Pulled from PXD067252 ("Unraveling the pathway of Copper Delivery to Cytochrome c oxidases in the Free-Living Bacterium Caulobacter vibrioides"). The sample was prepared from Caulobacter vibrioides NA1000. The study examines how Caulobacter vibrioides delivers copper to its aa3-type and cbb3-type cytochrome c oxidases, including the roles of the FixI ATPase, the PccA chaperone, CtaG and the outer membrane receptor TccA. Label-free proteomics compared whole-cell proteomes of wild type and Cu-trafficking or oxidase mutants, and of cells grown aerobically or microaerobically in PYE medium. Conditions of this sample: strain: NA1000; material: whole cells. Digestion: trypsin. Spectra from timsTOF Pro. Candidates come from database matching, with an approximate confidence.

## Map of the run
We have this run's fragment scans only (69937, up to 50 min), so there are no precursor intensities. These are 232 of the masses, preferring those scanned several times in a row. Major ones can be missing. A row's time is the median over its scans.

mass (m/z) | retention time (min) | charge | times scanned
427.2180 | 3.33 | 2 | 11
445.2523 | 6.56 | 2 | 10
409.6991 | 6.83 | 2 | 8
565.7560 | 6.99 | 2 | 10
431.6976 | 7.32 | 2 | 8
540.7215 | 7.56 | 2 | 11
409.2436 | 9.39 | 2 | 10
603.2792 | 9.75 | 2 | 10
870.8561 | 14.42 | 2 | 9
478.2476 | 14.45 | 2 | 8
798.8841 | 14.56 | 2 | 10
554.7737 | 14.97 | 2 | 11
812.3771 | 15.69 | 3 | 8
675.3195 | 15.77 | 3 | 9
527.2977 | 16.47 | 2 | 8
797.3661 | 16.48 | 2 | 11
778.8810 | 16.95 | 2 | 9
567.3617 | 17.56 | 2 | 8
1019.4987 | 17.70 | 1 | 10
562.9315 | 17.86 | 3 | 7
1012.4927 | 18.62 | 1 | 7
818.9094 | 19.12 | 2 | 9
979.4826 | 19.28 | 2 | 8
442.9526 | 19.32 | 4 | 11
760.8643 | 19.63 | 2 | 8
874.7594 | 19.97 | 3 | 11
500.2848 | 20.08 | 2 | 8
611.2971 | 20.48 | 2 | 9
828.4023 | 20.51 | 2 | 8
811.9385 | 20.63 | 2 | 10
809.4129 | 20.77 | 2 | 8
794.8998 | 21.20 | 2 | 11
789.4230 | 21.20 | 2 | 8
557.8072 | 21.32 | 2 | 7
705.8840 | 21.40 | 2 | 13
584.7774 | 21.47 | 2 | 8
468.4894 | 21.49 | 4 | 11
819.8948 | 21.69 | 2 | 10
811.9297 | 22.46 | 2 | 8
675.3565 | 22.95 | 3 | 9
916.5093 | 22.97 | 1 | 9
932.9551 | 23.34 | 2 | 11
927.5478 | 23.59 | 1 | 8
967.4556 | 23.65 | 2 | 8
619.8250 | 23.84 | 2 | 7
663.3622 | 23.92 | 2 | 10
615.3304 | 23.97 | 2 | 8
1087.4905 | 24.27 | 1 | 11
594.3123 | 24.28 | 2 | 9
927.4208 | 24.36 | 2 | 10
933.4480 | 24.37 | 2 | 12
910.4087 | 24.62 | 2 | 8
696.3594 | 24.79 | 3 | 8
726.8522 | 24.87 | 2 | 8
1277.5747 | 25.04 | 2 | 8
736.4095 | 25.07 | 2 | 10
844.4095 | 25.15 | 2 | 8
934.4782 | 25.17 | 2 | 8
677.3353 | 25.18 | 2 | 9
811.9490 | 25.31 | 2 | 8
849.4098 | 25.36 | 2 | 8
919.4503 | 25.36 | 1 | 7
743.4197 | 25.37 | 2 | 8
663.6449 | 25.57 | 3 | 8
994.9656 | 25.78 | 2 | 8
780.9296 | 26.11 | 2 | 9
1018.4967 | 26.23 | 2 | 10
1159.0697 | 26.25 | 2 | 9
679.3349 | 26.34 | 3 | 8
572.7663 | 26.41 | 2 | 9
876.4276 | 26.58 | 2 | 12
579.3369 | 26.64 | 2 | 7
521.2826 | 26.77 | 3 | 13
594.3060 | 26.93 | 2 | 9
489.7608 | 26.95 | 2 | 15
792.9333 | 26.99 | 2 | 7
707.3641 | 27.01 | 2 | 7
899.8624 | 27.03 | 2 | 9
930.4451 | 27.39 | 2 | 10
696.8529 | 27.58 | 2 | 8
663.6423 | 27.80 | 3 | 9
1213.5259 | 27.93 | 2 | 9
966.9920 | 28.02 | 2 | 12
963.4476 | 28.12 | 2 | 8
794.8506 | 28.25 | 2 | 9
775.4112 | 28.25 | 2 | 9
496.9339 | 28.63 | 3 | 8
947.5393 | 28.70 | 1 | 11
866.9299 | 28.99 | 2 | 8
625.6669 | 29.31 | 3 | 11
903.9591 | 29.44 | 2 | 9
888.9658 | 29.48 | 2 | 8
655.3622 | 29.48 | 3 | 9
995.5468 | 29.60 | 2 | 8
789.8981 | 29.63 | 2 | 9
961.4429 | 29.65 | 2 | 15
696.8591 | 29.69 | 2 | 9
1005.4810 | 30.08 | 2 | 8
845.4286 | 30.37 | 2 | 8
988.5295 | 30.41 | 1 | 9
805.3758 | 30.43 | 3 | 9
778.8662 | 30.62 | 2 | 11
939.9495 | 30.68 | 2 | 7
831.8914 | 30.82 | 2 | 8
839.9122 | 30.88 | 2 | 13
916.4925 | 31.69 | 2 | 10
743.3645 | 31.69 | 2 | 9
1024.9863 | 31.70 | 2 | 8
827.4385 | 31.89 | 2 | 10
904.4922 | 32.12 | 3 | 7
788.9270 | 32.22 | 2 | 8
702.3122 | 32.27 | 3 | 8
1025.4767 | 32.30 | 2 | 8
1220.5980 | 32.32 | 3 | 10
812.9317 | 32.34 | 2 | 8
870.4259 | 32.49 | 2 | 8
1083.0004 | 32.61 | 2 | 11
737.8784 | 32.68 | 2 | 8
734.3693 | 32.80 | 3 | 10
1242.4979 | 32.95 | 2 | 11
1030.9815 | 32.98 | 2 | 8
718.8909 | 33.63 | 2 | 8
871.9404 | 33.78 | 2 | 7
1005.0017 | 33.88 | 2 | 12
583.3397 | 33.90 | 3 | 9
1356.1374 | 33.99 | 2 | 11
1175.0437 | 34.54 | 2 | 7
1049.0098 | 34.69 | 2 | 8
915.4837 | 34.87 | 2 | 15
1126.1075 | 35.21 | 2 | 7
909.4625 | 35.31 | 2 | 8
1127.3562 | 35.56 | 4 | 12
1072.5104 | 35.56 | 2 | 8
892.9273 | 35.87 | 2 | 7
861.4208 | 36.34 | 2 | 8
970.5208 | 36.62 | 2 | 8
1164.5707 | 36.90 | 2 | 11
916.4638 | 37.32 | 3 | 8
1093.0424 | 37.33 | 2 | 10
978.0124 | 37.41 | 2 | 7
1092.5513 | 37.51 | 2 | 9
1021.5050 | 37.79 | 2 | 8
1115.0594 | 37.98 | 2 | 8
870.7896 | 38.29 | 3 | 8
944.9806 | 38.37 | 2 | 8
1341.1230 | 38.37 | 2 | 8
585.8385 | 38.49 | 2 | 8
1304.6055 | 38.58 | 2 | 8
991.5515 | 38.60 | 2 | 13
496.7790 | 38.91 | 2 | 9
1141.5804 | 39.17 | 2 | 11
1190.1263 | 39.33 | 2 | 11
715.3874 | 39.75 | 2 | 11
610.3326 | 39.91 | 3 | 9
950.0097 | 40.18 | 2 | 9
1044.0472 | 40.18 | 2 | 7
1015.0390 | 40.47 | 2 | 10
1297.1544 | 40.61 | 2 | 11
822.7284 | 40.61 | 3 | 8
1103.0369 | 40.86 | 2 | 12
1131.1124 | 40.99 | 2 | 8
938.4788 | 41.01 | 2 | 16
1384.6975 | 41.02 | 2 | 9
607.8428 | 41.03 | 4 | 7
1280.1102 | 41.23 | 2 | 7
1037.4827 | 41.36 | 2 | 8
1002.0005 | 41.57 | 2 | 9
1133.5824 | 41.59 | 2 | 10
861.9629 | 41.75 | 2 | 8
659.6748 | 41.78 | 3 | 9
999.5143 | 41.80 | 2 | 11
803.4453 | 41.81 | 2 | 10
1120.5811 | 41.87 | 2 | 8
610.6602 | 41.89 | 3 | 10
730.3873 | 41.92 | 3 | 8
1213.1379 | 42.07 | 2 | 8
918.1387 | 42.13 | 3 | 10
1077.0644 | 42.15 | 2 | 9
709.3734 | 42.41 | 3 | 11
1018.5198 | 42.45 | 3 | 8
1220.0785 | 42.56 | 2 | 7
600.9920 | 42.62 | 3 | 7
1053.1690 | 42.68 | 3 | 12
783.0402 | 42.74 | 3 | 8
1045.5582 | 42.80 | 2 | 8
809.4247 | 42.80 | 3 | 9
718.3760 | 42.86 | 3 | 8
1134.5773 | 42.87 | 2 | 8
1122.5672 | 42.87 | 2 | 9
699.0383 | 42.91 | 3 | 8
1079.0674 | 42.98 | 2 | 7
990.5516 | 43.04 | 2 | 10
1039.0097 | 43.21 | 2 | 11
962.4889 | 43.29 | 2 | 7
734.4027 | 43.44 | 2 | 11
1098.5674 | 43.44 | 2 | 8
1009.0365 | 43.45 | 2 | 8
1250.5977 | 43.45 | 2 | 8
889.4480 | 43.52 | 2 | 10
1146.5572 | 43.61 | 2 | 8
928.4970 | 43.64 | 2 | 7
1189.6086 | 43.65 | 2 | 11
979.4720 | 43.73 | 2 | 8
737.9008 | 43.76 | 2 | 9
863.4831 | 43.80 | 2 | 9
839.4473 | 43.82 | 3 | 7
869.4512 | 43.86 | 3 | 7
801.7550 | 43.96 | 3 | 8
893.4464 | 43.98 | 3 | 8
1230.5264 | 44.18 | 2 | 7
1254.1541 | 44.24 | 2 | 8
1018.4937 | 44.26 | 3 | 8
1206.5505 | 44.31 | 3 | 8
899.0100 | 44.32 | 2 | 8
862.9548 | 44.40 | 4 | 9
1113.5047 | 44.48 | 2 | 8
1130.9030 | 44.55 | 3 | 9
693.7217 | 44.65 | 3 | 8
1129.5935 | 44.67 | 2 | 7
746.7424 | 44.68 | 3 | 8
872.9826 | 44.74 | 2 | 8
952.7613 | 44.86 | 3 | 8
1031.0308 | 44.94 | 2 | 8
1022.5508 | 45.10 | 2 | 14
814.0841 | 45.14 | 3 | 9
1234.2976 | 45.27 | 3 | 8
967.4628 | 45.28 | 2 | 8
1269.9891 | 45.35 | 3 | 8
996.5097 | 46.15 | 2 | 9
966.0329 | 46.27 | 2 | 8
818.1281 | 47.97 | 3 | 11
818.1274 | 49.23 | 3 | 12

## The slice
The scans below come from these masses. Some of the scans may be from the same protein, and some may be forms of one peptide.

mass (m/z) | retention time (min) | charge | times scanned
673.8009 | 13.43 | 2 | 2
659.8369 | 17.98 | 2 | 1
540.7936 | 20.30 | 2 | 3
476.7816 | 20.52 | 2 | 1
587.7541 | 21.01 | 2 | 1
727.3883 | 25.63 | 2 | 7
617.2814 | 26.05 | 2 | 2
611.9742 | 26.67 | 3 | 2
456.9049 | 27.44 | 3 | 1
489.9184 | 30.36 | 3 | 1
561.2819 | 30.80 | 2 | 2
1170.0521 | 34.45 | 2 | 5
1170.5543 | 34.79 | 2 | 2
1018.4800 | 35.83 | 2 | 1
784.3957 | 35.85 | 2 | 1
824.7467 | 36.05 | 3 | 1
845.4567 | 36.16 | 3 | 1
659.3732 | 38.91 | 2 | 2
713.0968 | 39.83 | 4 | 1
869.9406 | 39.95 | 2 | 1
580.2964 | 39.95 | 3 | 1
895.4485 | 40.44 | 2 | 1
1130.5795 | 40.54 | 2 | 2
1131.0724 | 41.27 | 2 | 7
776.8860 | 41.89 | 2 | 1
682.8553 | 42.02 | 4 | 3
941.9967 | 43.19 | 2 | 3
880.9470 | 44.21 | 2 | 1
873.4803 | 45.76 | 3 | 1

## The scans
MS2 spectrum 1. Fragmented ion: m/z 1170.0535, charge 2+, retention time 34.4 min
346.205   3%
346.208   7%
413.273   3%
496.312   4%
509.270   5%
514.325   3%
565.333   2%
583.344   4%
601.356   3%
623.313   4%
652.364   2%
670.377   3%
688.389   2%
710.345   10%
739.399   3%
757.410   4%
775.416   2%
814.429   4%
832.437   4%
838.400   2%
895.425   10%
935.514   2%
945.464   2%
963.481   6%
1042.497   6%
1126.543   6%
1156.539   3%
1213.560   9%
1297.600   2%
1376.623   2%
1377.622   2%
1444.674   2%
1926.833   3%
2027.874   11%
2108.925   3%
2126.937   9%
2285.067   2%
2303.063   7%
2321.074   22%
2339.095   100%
Proposed sequence: IVVTTSSSGMYGNFGQSNYGAAK, probability 99%
Annotated peaks: 346.208 = y4; 413.273 = b4; 496.312 = b5-H2O; 509.270 = y5; 514.325 = b5; 583.344 = b6-H2O; 601.356 = b6; 623.313 = y6; 670.377 = b7-H2O; 688.389 = b7; 710.345 = y7; 757.410 = b8-H2O; 775.416 = b8; 814.429 = b9-H2O; 832.437 = b9; 838.400 = y8; 895.425 = y9; 945.464 = b10-H2O; 963.481 = b10; 1042.497 = y10; 1126.543 = b11; 1156.539 = y11; 1213.560 = y12; 1297.600 = b13; 1376.623 = y13; 1377.622 = y13 M+1; 1444.674 = b14; 1926.833 = y19; 2027.874 = y20; 2108.925 = y21-H2O; 2126.937 = y21; 2339.095 = parent

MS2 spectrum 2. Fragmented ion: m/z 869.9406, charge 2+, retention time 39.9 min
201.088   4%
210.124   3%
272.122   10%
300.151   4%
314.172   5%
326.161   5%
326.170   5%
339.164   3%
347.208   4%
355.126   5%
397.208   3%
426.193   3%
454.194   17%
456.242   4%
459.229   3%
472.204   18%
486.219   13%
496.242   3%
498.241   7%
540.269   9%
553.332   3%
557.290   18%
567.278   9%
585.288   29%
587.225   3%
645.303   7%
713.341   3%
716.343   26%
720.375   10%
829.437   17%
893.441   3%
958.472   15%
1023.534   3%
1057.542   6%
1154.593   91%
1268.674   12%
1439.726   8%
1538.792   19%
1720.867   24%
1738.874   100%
Proposed sequence: EAVGDLPVELAFEGHR, probability 99%
Annotated peaks: 201.088 = b2; 272.122 = internal VGD; 300.151 = b3; 314.172 = internal ELA; 326.170 = internal DLP; 339.164 = b4-H2O; 454.194 = b5-H2O; 472.204 = b5; 498.241 = y4; 557.290 = a6; 567.278 = b6-H2O; 585.288 = b6; 645.303 = y5; 716.343 = y6; 720.375 = y13(2+); 829.437 = y7; 958.472 = y8; 1023.534 = b10; 1057.542 = y9; 1154.593 = y10; 1439.726 = y13; 1538.792 = y14; 1738.874 = parent

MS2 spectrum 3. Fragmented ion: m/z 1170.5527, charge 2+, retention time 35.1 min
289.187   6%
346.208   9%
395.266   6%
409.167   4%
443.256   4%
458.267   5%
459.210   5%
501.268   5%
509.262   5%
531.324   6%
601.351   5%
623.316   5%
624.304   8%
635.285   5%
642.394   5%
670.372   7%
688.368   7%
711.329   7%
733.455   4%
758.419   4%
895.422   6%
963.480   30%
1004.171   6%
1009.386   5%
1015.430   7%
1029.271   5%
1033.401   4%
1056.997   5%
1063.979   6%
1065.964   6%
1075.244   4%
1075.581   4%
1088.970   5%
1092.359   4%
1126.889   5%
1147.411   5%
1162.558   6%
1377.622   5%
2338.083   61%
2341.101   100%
Proposed sequence: IVVTTSSSGMYGNFGQSNYGAAK as its M+1 isotope, probability 85%
Annotated peaks: 289.187 = y3; 346.208 = y4; 395.266 = b4-H2O; 509.262 = y5; 601.351 = b6; 623.316 = y6; 670.372 = b7-H2O; 895.422 = y9; 963.480 = b10; 1063.979 = y21(2+)

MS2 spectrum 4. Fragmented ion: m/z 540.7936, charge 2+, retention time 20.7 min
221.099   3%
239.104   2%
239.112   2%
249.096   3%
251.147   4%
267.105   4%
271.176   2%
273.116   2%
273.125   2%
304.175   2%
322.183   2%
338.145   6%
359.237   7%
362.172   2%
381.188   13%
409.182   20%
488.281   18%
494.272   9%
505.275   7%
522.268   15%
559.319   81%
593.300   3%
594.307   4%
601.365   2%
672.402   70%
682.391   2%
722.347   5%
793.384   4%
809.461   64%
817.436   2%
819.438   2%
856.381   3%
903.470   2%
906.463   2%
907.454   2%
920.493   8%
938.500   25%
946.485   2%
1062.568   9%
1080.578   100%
Proposed sequence: AAEHLAEAIR, probability 99%
Annotated peaks: 271.176 = y2-NH3; 338.145 = internal AEH; 359.237 = y3; 381.188 = a4; 409.182 = b4; 488.281 = y4; 494.272 = a5; 505.275 = y9(2+); 522.268 = b5; 559.319 = y5; 593.300 = b6; 672.402 = y6; 722.347 = b7; 793.384 = b8; 809.461 = y7; 906.463 = b9; 920.493 = y8-H2O; 938.500 = y8; 1080.578 = parent

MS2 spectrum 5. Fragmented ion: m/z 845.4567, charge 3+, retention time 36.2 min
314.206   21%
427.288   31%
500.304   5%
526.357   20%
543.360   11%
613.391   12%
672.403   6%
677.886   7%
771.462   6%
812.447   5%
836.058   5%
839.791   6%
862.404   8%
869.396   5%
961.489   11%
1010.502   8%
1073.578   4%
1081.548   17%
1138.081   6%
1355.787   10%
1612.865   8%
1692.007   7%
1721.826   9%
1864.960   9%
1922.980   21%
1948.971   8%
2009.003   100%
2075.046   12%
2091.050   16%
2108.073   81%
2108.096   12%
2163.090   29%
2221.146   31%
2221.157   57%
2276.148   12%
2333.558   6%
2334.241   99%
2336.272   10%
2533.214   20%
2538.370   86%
Proposed sequence: TVIIVSGHDEEVRGEGAQAAAALLK, probability 99%
Annotated peaks: 314.206 = b3; 427.288 = b4; 526.357 = b5; 613.391 = b6; 677.886 = y14(2+); 839.791 = parent-NH3(3+); 961.489 = y19(2+); 1010.502 = b20(2+); 1081.548 = b22(2+); 1138.081 = b23(2+); 1612.865 = y16; 1864.960 = y18; 1948.971 = b19; 2009.003 = y20; 2091.050 = b21; 2108.073 = y21; 2221.157 = y22; 2334.241 = y23

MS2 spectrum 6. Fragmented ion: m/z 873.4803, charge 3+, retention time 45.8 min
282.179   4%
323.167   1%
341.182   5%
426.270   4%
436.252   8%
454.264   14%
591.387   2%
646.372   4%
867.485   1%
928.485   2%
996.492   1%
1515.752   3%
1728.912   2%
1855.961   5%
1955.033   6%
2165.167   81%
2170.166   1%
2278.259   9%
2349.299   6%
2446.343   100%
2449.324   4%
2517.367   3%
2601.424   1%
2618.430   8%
Proposed sequence: TAPALPLVQVLTAEARPEDLAWTR, probability 90%
Annotated peaks: 282.179 = internal PAL; 323.167 = b4-H2O; 341.182 = b4; 426.270 = a5; 436.252 = b5-H2O; 454.264 = b5; 591.387 = internal PALPLV; 646.372 = y5; 867.485 = parent-H2O(3+); 928.485 = y16(2+); 1515.752 = y13; 1855.961 = y16; 1955.033 = y17; 2165.167 = y19; 2278.259 = y20; 2349.299 = y21; 2446.343 = y22; 2517.367 = y23; 2618.430 = parent

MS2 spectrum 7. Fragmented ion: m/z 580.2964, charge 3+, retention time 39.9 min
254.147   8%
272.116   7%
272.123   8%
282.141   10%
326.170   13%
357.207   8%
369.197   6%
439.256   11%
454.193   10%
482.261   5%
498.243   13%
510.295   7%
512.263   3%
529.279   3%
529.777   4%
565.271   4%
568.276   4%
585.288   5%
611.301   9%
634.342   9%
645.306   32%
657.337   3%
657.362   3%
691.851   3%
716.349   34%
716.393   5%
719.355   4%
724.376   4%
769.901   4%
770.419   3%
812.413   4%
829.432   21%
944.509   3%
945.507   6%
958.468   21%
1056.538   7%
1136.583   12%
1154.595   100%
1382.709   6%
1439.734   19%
The same neutral mass as scan 2, in a different charge state and at about the same time. Shared peaks include scan 2's b6, y4, y5, y6, y7, y8, y10 and y13.
Proposed sequence: EAVGDLPVELAFEGHR, probability 99%
Annotated peaks: 272.123 = internal VGD; 282.141 = b3-H2O; 326.170 = internal DLP; 369.197 = y3; 439.256 = internal LPVE; 454.193 = b5-H2O; 498.243 = y4; 510.295 = internal PVELA; 529.279 = y9(2+); 585.288 = b6; 634.342 = y11(2+); 645.306 = y5; 657.362 = internal PVELAF; 691.851 = y12(2+); 716.349 = y6; 769.901 = y14(2+); 812.413 = y7-NH3; 829.432 = y7; 958.468 = y8; 1136.583 = y10-H2O; 1154.595 = y10; 1382.709 = y12; 1439.734 = y13

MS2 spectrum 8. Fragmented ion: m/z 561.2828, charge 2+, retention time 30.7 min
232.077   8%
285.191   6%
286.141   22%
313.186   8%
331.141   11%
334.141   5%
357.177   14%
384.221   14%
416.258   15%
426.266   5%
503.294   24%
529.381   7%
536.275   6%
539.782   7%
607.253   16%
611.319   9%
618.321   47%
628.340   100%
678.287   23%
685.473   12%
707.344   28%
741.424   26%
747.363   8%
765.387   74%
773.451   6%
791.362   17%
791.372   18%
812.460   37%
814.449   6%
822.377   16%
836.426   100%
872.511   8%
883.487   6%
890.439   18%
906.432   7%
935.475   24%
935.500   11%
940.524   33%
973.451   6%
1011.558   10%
Proposed sequence: DAVAFDTVAGR, probability 99%
Annotated peaks: 286.141 = b3; 334.141 = internal AFD; 357.177 = b4; 503.294 = y5; 618.321 = y6; 765.387 = y7; 836.426 = y8; 935.500 = y9

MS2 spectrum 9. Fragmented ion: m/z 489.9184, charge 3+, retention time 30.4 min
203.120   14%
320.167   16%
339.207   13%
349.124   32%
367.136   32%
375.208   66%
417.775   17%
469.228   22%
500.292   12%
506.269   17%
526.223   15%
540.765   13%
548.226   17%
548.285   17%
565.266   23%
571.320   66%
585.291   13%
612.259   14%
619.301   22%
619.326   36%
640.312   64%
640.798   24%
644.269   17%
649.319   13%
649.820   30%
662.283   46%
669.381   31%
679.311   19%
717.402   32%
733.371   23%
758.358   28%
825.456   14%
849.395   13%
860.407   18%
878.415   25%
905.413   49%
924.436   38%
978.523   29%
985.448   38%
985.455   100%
Proposed sequence: AVQAIHDNPFPMK, probability 99%
Annotated peaks: 367.136 = internal HDN; 375.208 = y3; 540.765 = y9-H2O(2+); 585.291 = y10(2+); 619.326 = y5; 640.312 = y11-H2O(2+); 649.319 = y11(2+); 733.371 = y6; 985.455 = y8

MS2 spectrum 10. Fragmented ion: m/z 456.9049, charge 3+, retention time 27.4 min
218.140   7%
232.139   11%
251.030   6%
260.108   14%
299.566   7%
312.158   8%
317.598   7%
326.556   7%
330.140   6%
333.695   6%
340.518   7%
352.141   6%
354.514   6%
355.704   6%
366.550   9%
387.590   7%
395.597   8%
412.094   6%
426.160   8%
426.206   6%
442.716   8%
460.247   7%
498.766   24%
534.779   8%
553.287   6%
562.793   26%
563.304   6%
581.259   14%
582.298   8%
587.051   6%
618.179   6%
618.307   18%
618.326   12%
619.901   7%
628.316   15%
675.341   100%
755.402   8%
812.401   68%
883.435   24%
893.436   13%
Proposed sequence: LMGALAHGGTLDGR, probability 99%
Annotated peaks: 232.139 = y2; 260.108 = internal MGA; 330.140 = y3-NH3; 460.247 = y4; 498.766 = y10(2+); 562.793 = y12(2+); 618.326 = y6; 628.316 = y13(2+); 675.341 = y7; 812.401 = y8; 883.435 = y9

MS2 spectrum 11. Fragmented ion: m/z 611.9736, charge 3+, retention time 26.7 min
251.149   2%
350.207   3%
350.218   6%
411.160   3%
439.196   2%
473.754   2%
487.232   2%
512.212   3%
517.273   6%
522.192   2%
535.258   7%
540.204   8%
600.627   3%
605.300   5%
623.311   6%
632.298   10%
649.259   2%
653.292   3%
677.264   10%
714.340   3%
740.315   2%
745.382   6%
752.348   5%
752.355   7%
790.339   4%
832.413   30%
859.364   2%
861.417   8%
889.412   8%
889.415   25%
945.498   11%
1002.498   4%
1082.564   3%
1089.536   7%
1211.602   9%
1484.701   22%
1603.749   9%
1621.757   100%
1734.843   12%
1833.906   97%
Proposed sequence: VIHGTDEHISLDNVER, probability 99%
Annotated peaks: 251.149 = internal IH; 350.218 = b3; 411.160 = internal HGTD; 517.273 = y4; 605.300 = b6-H2O; 623.311 = b6; 632.298 = y5; 714.340 = y12(2+); 745.382 = y6; 752.355 = b7; 832.413 = y7; 861.417 = a8; 889.415 = b8; 945.498 = y8; 1002.498 = b9; 1082.564 = y9; 1089.536 = b10; 1211.602 = y10; 1484.701 = y13; 1603.749 = y14-H2O; 1621.757 = y14; 1734.843 = y15; 1833.906 = parent

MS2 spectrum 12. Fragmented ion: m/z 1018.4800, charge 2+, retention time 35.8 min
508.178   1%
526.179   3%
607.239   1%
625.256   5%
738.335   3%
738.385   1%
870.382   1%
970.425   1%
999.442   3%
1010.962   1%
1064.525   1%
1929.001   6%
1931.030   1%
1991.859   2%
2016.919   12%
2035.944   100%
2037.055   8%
Proposed sequence: ESDGHVIMTGPITMEYAGK, probability 60%
Annotated peaks: 508.178 = b5-H2O; 526.179 = b5; 607.239 = b6-H2O; 625.256 = b6; 738.335 = b7; 970.425 = b9; 2035.944 = parent

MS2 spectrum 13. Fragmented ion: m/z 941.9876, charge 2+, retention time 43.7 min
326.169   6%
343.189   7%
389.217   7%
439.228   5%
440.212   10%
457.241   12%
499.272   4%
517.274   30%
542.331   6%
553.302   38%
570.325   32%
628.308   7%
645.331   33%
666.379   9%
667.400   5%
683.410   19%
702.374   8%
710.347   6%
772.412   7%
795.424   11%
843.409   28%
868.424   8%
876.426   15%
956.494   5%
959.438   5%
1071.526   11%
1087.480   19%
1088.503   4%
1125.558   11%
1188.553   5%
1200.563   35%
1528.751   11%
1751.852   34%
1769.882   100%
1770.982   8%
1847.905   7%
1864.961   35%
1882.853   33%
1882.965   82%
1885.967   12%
Proposed sequence: unknown

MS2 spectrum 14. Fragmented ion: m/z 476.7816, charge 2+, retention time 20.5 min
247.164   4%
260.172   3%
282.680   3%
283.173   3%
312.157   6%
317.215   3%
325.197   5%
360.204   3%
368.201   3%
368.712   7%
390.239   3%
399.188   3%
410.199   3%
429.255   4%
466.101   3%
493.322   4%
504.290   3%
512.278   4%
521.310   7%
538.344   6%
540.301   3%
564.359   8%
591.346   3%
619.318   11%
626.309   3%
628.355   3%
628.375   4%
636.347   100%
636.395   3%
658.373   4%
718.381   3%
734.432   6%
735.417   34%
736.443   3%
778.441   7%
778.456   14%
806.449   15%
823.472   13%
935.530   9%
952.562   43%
Proposed sequence: PARPVDVAK, probability 98%
Annotated peaks: 312.157 = internal PVD; 317.215 = y3; 325.197 = b3; 493.322 = a5; 504.290 = b5-NH3; 521.310 = b5; 619.318 = b6-NH3; 628.375 = y6; 636.347 = b6; 718.381 = b7-NH3; 735.417 = b7; 778.456 = a8; 806.449 = b8

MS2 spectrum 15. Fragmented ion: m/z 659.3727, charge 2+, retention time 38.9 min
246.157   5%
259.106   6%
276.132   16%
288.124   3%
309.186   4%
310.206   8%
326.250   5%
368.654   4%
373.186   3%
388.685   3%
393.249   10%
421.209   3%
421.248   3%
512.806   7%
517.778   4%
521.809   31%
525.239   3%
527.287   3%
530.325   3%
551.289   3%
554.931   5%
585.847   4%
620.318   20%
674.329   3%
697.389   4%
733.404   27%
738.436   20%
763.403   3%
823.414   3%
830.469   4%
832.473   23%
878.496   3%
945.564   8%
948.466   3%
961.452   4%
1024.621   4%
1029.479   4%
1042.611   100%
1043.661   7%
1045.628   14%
Proposed sequence: FQPLVLTVDGTK, probability 99%
Annotated peaks: 259.106 = b2-NH3; 276.132 = b2; 373.186 = b3; 512.806 = y10-H2O(2+); 521.809 = y10(2+); 585.847 = y11(2+); 620.318 = y6; 733.404 = y7; 832.473 = y8; 945.564 = y9; 1042.611 = y10

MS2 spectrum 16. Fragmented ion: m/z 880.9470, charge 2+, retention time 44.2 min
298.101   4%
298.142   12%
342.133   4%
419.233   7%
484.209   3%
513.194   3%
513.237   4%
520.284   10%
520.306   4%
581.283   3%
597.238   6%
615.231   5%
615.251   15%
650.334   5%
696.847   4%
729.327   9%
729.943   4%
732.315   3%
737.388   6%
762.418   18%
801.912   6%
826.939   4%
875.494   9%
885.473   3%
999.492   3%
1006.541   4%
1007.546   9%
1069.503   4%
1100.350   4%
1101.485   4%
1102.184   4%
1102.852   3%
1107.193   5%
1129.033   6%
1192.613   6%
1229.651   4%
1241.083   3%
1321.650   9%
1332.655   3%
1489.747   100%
Proposed sequence: SAIPAEGEMLLETFPR, probability 99%
Annotated peaks: 298.142 = internal PAE; 419.233 = y3; 484.209 = internal PAEGE; 520.284 = y4; 696.847 = y12(2+); 762.418 = y6; 801.912 = y14(2+); 875.494 = y7; 999.492 = b10; 1006.541 = y8; 1192.613 = y10; 1321.650 = y11; 1489.747 = b14

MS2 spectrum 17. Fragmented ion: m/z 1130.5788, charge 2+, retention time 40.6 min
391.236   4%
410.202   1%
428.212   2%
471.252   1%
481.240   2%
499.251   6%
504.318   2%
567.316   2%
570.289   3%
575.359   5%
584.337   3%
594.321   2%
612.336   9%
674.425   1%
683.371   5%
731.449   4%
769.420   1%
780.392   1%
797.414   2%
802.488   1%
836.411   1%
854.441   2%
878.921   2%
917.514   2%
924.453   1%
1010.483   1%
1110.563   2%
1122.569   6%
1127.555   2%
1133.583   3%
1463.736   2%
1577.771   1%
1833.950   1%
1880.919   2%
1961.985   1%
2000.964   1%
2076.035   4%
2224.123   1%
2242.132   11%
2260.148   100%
Proposed sequence: ALGGEAIANGSSVTDDAGVALMIK, probability 99%
Annotated peaks: 391.236 = y3; 410.202 = b5-H2O; 428.212 = b5; 471.252 = a6; 481.240 = b6-H2O; 499.251 = b6; 504.318 = y4; 575.359 = y5; 584.337 = a7; 594.321 = b7-H2O; 612.336 = b7; 674.425 = y6; 683.371 = b8; 731.449 = y7; 769.420 = a9; 780.392 = b9-NH3; 797.414 = b9; 802.488 = y8; 836.411 = b10-H2O; 854.441 = b10; 917.514 = y9; 924.453 = b11-NH3; 1010.483 = b12-H2O; 1127.555 = b13; 1133.583 = y11; 1463.736 = y15; 1577.771 = y16; 1961.985 = y20; 2000.964 = b22; 2076.035 = y22; 2260.148 = parent

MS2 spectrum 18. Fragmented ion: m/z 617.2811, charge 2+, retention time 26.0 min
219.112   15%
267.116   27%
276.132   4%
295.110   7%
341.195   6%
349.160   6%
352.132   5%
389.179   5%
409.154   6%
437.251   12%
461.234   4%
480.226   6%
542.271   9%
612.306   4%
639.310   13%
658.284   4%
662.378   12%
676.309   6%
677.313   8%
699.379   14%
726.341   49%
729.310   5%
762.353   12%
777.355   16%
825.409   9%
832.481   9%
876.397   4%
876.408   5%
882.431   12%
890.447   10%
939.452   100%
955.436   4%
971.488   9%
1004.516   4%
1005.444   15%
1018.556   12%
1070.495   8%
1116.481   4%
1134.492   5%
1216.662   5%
Proposed sequence: YMGGVSSDVYR, probability 99%
Annotated peaks: 267.116 = a2; 295.110 = b2; 352.132 = b3; 409.154 = b4; 437.251 = y3; 639.310 = y5; 726.341 = y6; 825.409 = y7; 882.431 = y8; 939.452 = y9; 1070.495 = y10

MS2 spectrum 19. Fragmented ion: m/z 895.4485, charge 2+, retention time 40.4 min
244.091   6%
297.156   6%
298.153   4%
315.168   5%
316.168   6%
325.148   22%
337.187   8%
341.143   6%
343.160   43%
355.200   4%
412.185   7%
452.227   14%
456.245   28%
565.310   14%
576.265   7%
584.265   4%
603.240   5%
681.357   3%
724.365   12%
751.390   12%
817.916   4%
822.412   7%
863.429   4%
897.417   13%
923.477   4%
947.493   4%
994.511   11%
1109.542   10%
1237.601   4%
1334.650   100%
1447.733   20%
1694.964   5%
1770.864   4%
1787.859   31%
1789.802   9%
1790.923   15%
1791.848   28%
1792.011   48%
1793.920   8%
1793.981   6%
Proposed sequence: ENVLPQDATAWINYR, probability 99%
Annotated peaks: 244.091 = b2; 315.168 = a3; 325.148 = b3-H2O; 343.160 = b3; 412.185 = internal PQDA; 452.227 = y3; 456.245 = b4; 565.310 = y4; 584.265 = internal PQDATA; 681.357 = b6; 724.365 = y12(2+); 751.390 = y5; 822.412 = y6; 923.477 = y7; 994.511 = y8; 1109.542 = y9; 1237.601 = y10; 1334.650 = y11; 1447.733 = y12

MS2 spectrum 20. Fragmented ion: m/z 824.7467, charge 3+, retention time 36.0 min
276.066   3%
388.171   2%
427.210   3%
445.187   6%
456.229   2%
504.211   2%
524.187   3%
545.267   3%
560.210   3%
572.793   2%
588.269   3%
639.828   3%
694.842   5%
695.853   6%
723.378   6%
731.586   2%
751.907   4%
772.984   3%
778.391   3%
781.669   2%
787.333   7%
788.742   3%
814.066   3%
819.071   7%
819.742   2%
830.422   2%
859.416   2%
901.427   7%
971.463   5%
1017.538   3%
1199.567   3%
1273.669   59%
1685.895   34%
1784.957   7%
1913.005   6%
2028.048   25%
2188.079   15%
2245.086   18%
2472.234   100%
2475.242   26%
Proposed sequence: GGIGC(cam)DQVIAIDPPRAEGASAYVR, probability 90%
Annotated peaks: 276.066 = internal C(cam)D; 445.187 = b5; 560.210 = b6; 694.842 = y13(2+); 723.378 = y7; 778.391 = y15-NH3(2+); 787.333 = b8; 819.071 = parent-NH3(3+); 971.463 = b10; 1199.567 = b12; 1273.669 = y12; 1685.895 = y16; 1784.957 = y17; 1913.005 = y18; 2028.048 = y19; 2188.079 = y20; 2245.086 = y21; 2472.234 = parent

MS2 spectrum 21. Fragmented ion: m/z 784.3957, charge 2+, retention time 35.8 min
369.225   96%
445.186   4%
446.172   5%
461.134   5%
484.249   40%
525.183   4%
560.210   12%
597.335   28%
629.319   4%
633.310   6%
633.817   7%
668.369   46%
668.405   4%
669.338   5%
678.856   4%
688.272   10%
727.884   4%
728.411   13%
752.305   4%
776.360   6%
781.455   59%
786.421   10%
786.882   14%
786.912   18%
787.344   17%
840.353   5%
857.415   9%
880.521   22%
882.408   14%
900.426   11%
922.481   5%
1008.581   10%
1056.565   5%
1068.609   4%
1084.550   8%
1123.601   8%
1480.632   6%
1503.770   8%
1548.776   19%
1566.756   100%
Relative to scan 20, the neutral mass is about 904.44 Da lighter. Recurring here: scan 20's b5, b6 and b8. Shifted by that mass: scan 20's y12 to 369.225 (y3 here), y16 to 781.455 (y7 here), y17 to 880.521 (y8 here), y18 to 1008.581 (y9 here), y19 to 1123.601 (y10 here).
Proposed sequence: GGIGC(cam)DQVIAIDPPR, probability 99%
Annotated peaks: 369.225 = y3; 445.186 = b5; 446.172 = internal IGC(cam)D; 484.249 = y4; 560.210 = b6; 597.335 = y5; 633.310 = y11-H2O(2+); 633.817 = y11-NH3(2+); 668.369 = y6; 688.272 = b7; 781.455 = y7; 787.344 = b8; 880.521 = y8; 882.408 = b9-H2O; 900.426 = b9; 1008.581 = y9; 1084.550 = b11; 1123.601 = y10

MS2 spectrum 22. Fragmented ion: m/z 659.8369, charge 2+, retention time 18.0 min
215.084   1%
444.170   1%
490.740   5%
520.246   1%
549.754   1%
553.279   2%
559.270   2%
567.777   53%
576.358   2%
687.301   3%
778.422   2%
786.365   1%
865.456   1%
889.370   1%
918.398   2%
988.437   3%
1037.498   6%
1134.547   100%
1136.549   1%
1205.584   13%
Proposed sequence: IAPGDSSDKVMAK, probability 99%
Annotated peaks: 490.740 = y9(2+); 559.270 = y11-NH3(2+); 567.777 = y11(2+); 576.358 = y5; 778.422 = y7; 865.456 = y8; 1037.498 = y10; 1134.547 = y11; 1205.584 = y12

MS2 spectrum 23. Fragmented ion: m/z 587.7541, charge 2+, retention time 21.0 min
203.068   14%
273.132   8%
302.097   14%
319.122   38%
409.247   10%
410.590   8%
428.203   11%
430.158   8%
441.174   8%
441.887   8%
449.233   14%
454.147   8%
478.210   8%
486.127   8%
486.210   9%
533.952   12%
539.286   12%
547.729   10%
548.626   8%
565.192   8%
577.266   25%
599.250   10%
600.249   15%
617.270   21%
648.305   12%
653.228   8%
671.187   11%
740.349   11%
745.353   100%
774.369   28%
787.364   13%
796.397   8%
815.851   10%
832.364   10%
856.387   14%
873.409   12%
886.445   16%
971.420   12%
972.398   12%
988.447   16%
Proposed sequence: ADDQPAEWDK, probability 99%
Annotated peaks: 302.097 = b3; 428.203 = y7-H2O(2+); 430.158 = b4; 486.210 = y8-NH3(2+); 577.266 = y4; 599.250 = internal PAEWD; 648.305 = y5; 745.353 = y6; 856.387 = y7-NH3; 873.409 = y7; 971.420 = y8-NH3; 988.447 = y8

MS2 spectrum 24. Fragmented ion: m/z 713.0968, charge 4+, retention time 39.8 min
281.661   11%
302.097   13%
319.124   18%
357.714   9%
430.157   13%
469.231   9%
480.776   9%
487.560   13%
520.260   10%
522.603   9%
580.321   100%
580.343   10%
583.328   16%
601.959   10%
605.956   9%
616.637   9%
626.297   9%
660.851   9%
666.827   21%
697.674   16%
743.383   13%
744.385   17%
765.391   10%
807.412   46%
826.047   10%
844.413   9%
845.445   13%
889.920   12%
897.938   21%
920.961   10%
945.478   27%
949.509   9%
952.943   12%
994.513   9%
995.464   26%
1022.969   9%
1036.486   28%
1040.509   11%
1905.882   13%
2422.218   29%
Proposed sequence: ADDQPAEWDKLHAWLQTTYPQAHK, probability 60%
Annotated peaks: 302.097 = b3; 430.157 = b4; 580.321 = y5; 743.383 = y6; 807.412 = y20(3+); 945.478 = y8; 952.943 = b16(2+)

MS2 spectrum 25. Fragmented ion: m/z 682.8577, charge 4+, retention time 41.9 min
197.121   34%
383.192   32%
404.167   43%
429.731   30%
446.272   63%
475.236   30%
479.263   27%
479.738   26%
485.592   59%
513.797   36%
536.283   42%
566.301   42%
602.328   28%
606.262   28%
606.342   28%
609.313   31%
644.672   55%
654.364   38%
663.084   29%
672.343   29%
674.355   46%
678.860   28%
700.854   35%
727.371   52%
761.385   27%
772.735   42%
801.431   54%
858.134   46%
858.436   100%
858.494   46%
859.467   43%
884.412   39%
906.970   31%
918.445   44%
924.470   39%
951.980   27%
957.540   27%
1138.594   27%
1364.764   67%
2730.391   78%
Proposed sequence: GTGSLVEHHPLFPEGVNVGFAHIASR, probability 90%
Annotated peaks: 383.192 = internal PEGV; 404.167 = internal EHH; 429.731 = y8(2+); 446.272 = y4; 479.263 = y9(2+); 536.283 = y10(2+); 566.301 = y5-NH3; 654.364 = y6; 678.860 = y13(2+); 727.371 = y14(2+); 801.431 = y7; 918.445 = b9; 957.540 = y9

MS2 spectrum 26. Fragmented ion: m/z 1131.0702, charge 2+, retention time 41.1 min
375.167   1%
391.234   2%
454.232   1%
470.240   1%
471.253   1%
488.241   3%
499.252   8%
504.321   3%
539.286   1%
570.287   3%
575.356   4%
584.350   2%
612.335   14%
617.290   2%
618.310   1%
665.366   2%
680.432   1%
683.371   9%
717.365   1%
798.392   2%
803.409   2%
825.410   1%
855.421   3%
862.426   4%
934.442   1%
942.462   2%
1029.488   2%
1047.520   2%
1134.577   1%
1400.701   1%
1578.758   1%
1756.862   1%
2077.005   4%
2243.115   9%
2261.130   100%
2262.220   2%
Against scan 17, the neutral mass is about 0.98 Da heavier. Shared peaks include that scan's b6, b7, b8, y3, y4 and y5. Shifted by that mass: scan 17's b9 to 798.392, b10 to 855.421, y16 to 1578.758, y22 to 2077.005.
Proposed sequence: ALGGEAIAN(deam)GSSVTDDAGVALMIK, probability 90%
Annotated peaks: 391.234 = y3; 471.253 = a6; 499.252 = b6; 504.321 = y4; 575.356 = y5; 612.335 = b7; 665.366 = b8-H2O; 683.371 = b8; 798.392 = b9; 825.410 = y17(2+); 855.421 = b10; 942.462 = b11; 1029.488 = b12; 1578.758 = y16; 2077.005 = y22; 2261.130 = parent

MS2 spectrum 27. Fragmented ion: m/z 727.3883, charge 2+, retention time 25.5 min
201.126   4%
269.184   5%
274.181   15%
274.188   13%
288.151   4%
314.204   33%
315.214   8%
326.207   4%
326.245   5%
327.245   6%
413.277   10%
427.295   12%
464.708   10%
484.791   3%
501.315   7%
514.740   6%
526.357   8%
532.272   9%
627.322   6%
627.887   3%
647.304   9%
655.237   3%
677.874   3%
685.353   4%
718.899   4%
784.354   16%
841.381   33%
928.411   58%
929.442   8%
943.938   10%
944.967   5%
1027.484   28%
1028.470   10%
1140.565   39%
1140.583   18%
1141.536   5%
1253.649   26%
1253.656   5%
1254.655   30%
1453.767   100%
Against scan 5, the neutral mass is about 1080.59 Da lighter. Recurring here: scan 5's b3, b4 and b5. Shifted by that mass: scan 5's y16 to 532.272 (y4 here), y20 to 928.411 (y8 here), y21 to 1027.484 (y9 here), y22 to 1140.565 (y10 here), y23 to 1253.649 (y11 here).
Proposed sequence: TVIIVSGHDEEVR, probability 99%
Annotated peaks: 201.126 = b2; 274.188 = y2; 314.204 = b3; 326.245 = internal VII; 413.277 = internal IIVS; 427.295 = b4; 464.708 = y8(2+); 526.357 = b5; 532.272 = y4; 627.322 = y11(2+); 647.304 = y5; 784.354 = y6; 841.381 = y7; 928.411 = y8; 1027.484 = y9; 1140.565 = y10; 1253.649 = y11; 1254.655 = y11 M+1; 1453.767 = parent

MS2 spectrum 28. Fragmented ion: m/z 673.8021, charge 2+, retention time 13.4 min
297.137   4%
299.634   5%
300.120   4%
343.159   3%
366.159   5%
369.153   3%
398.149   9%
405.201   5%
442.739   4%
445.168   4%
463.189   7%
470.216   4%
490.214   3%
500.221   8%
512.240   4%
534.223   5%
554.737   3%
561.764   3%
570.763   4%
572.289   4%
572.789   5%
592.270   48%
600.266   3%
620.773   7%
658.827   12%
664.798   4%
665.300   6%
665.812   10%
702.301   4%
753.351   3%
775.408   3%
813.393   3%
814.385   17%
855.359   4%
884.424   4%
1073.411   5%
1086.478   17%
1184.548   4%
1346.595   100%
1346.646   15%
Proposed sequence: YPSDAPSHSETR, probability 99%
Annotated peaks: 300.120 = internal PSD; 405.201 = y3; 445.168 = b4-H2O; 463.189 = b4; 500.221 = y9(2+); 534.223 = b5; 592.270 = y11(2+); 664.798 = parent-H2O(2+); 665.300 = parent-NH3(2+); 813.393 = y7; 855.359 = b8; 884.424 = y8; 1086.478 = y10; 1346.595 = parent

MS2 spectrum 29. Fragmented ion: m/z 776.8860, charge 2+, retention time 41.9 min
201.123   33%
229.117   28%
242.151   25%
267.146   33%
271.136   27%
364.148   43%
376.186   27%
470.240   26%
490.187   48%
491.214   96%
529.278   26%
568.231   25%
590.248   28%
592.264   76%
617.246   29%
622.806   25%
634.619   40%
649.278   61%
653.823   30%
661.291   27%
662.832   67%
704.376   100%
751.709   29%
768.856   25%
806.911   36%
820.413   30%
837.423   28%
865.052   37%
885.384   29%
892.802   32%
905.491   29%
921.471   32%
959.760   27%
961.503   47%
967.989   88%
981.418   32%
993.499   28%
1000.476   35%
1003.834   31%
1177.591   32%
Proposed sequence: VEFDTGSLTIEWR, probability 99%
Annotated peaks: 201.123 = a2; 229.117 = b2; 364.148 = internal FDT; 376.186 = b3; 491.214 = b4; 592.264 = b5; 649.278 = b6; 653.823 = y11-H2O(2+); 662.832 = y11(2+); 704.376 = y5; 961.503 = y8; 1177.591 = y10

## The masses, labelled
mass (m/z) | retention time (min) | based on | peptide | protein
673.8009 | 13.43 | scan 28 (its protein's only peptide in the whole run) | YPSDAPSHSETR | Peptidase, C13 family (A0A0H3C9S0) (rests on one peptide)
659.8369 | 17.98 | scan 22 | IAPGDSSDKVMAK | Carboxypeptidase S (A0A0H3C6J6)
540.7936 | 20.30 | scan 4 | AAEHLAEAIR | Carboxypeptidase S (A0A0H3C6J6)
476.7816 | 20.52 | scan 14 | PARPVDVAK | Carboxypeptidase S (A0A0H3C6J6)
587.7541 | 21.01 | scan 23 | ADDQPAEWDK | Carboxypeptidase S (A0A0H3C6J6)
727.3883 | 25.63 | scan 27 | TVIIVSGHDEEVR | Carboxypeptidase S (A0A0H3C6J6)
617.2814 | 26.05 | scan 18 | YMGGVSSDVYR | Carboxypeptidase S (A0A0H3C6J6)
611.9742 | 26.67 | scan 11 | VIHGTDEHISLDNVER | Carboxypeptidase S (A0A0H3C6J6)
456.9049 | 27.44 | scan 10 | LMGALAHGGTLDGR | Beta-lactamase class C family protein (A0A0H3C4U3)
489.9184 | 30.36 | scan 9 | AVQAIHDNPFPMK | Carboxypeptidase S (A0A0H3C6J6)
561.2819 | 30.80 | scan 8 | DAVAFDTVAGR | dapF
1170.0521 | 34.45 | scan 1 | IVVTTSSSGMYGNFGQSNYGAAK | Short-chain alcohol dehydrogenase (A0A0H3C9R0)
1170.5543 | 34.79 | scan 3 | IVVTTSSSGMYGNFGQSNYGAAK as its M+1 isotope | Short-chain alcohol dehydrogenase (A0A0H3C9R0)
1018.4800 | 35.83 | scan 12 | ESDGHVIMTGPITMEYAGK (uncertain) | dapF, if the peptide is right
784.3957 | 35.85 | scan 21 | GGIGC(cam)DQVIAIDPPR | dapF
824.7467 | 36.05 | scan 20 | GGIGC(cam)DQVIAIDPPRAEGASAYVR | dapF
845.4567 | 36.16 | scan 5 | TVIIVSGHDEEVRGEGAQAAAALLK | Carboxypeptidase S (A0A0H3C6J6)
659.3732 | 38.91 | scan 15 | FQPLVLTVDGTK | Carboxypeptidase S (A0A0H3C6J6)
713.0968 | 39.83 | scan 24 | ADDQPAEWDKLHAWLQTTYPQAHK (uncertain) | Carboxypeptidase S (A0A0H3C6J6), if the peptide is right
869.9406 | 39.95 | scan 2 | EAVGDLPVELAFEGHR | Carboxypeptidase S (A0A0H3C6J6)
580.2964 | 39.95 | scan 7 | EAVGDLPVELAFEGHR | Carboxypeptidase S (A0A0H3C6J6)
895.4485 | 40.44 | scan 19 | ENVLPQDATAWINYR | Carboxypeptidase S (A0A0H3C6J6)
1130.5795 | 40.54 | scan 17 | ALGGEAIANGSSVTDDAGVALMIK | Short-chain alcohol dehydrogenase (A0A0H3C9R0)
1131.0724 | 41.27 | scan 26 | ALGGEAIAN(deam)GSSVTDDAGVALMIK | Short-chain alcohol dehydrogenase (A0A0H3C9R0)
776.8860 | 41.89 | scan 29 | VEFDTGSLTIEWR | dapF
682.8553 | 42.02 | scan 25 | GTGSLVEHHPLFPEGVNVGFAHIASR | dapF
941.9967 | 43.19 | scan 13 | no label | -
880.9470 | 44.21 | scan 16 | SAIPAEGEMLLETFPR | ATP-dependent helicase (A0A0H3C9U7)
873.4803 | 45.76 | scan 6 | TAPALPLVQVLTAEARPEDLAWTR | surF1

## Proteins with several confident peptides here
- Scans 1, 3, 17 and 26: 2 peptides of Short-chain alcohol dehydrogenase (CCNA_02178, A0A0H3C9R0). These scans cover residues 63-86 and 148-170 of its 301 residues.
- Scans 2, 4, 5, 7, 9, 11, 14, 15, 18, 19, 22, 23 and 27: 12 peptides of Carboxypeptidase S (CCNA_00773, A0A0H3C6J6). These scans cover residues 44-62, 72-81, 186-210, 277-289, 352-379, 382-397 and 439-477 of its 492 residues. Scan 24 may belong here too.
- Scans 8, 20, 21, 25 and 29: 5 peptides of Diaminopimelate epimerase (dapF, B8GVW2). These scans cover residues 45-68, 98-108, 184-209 and 250-262 of its 288 residues. Scan 12 may belong here too.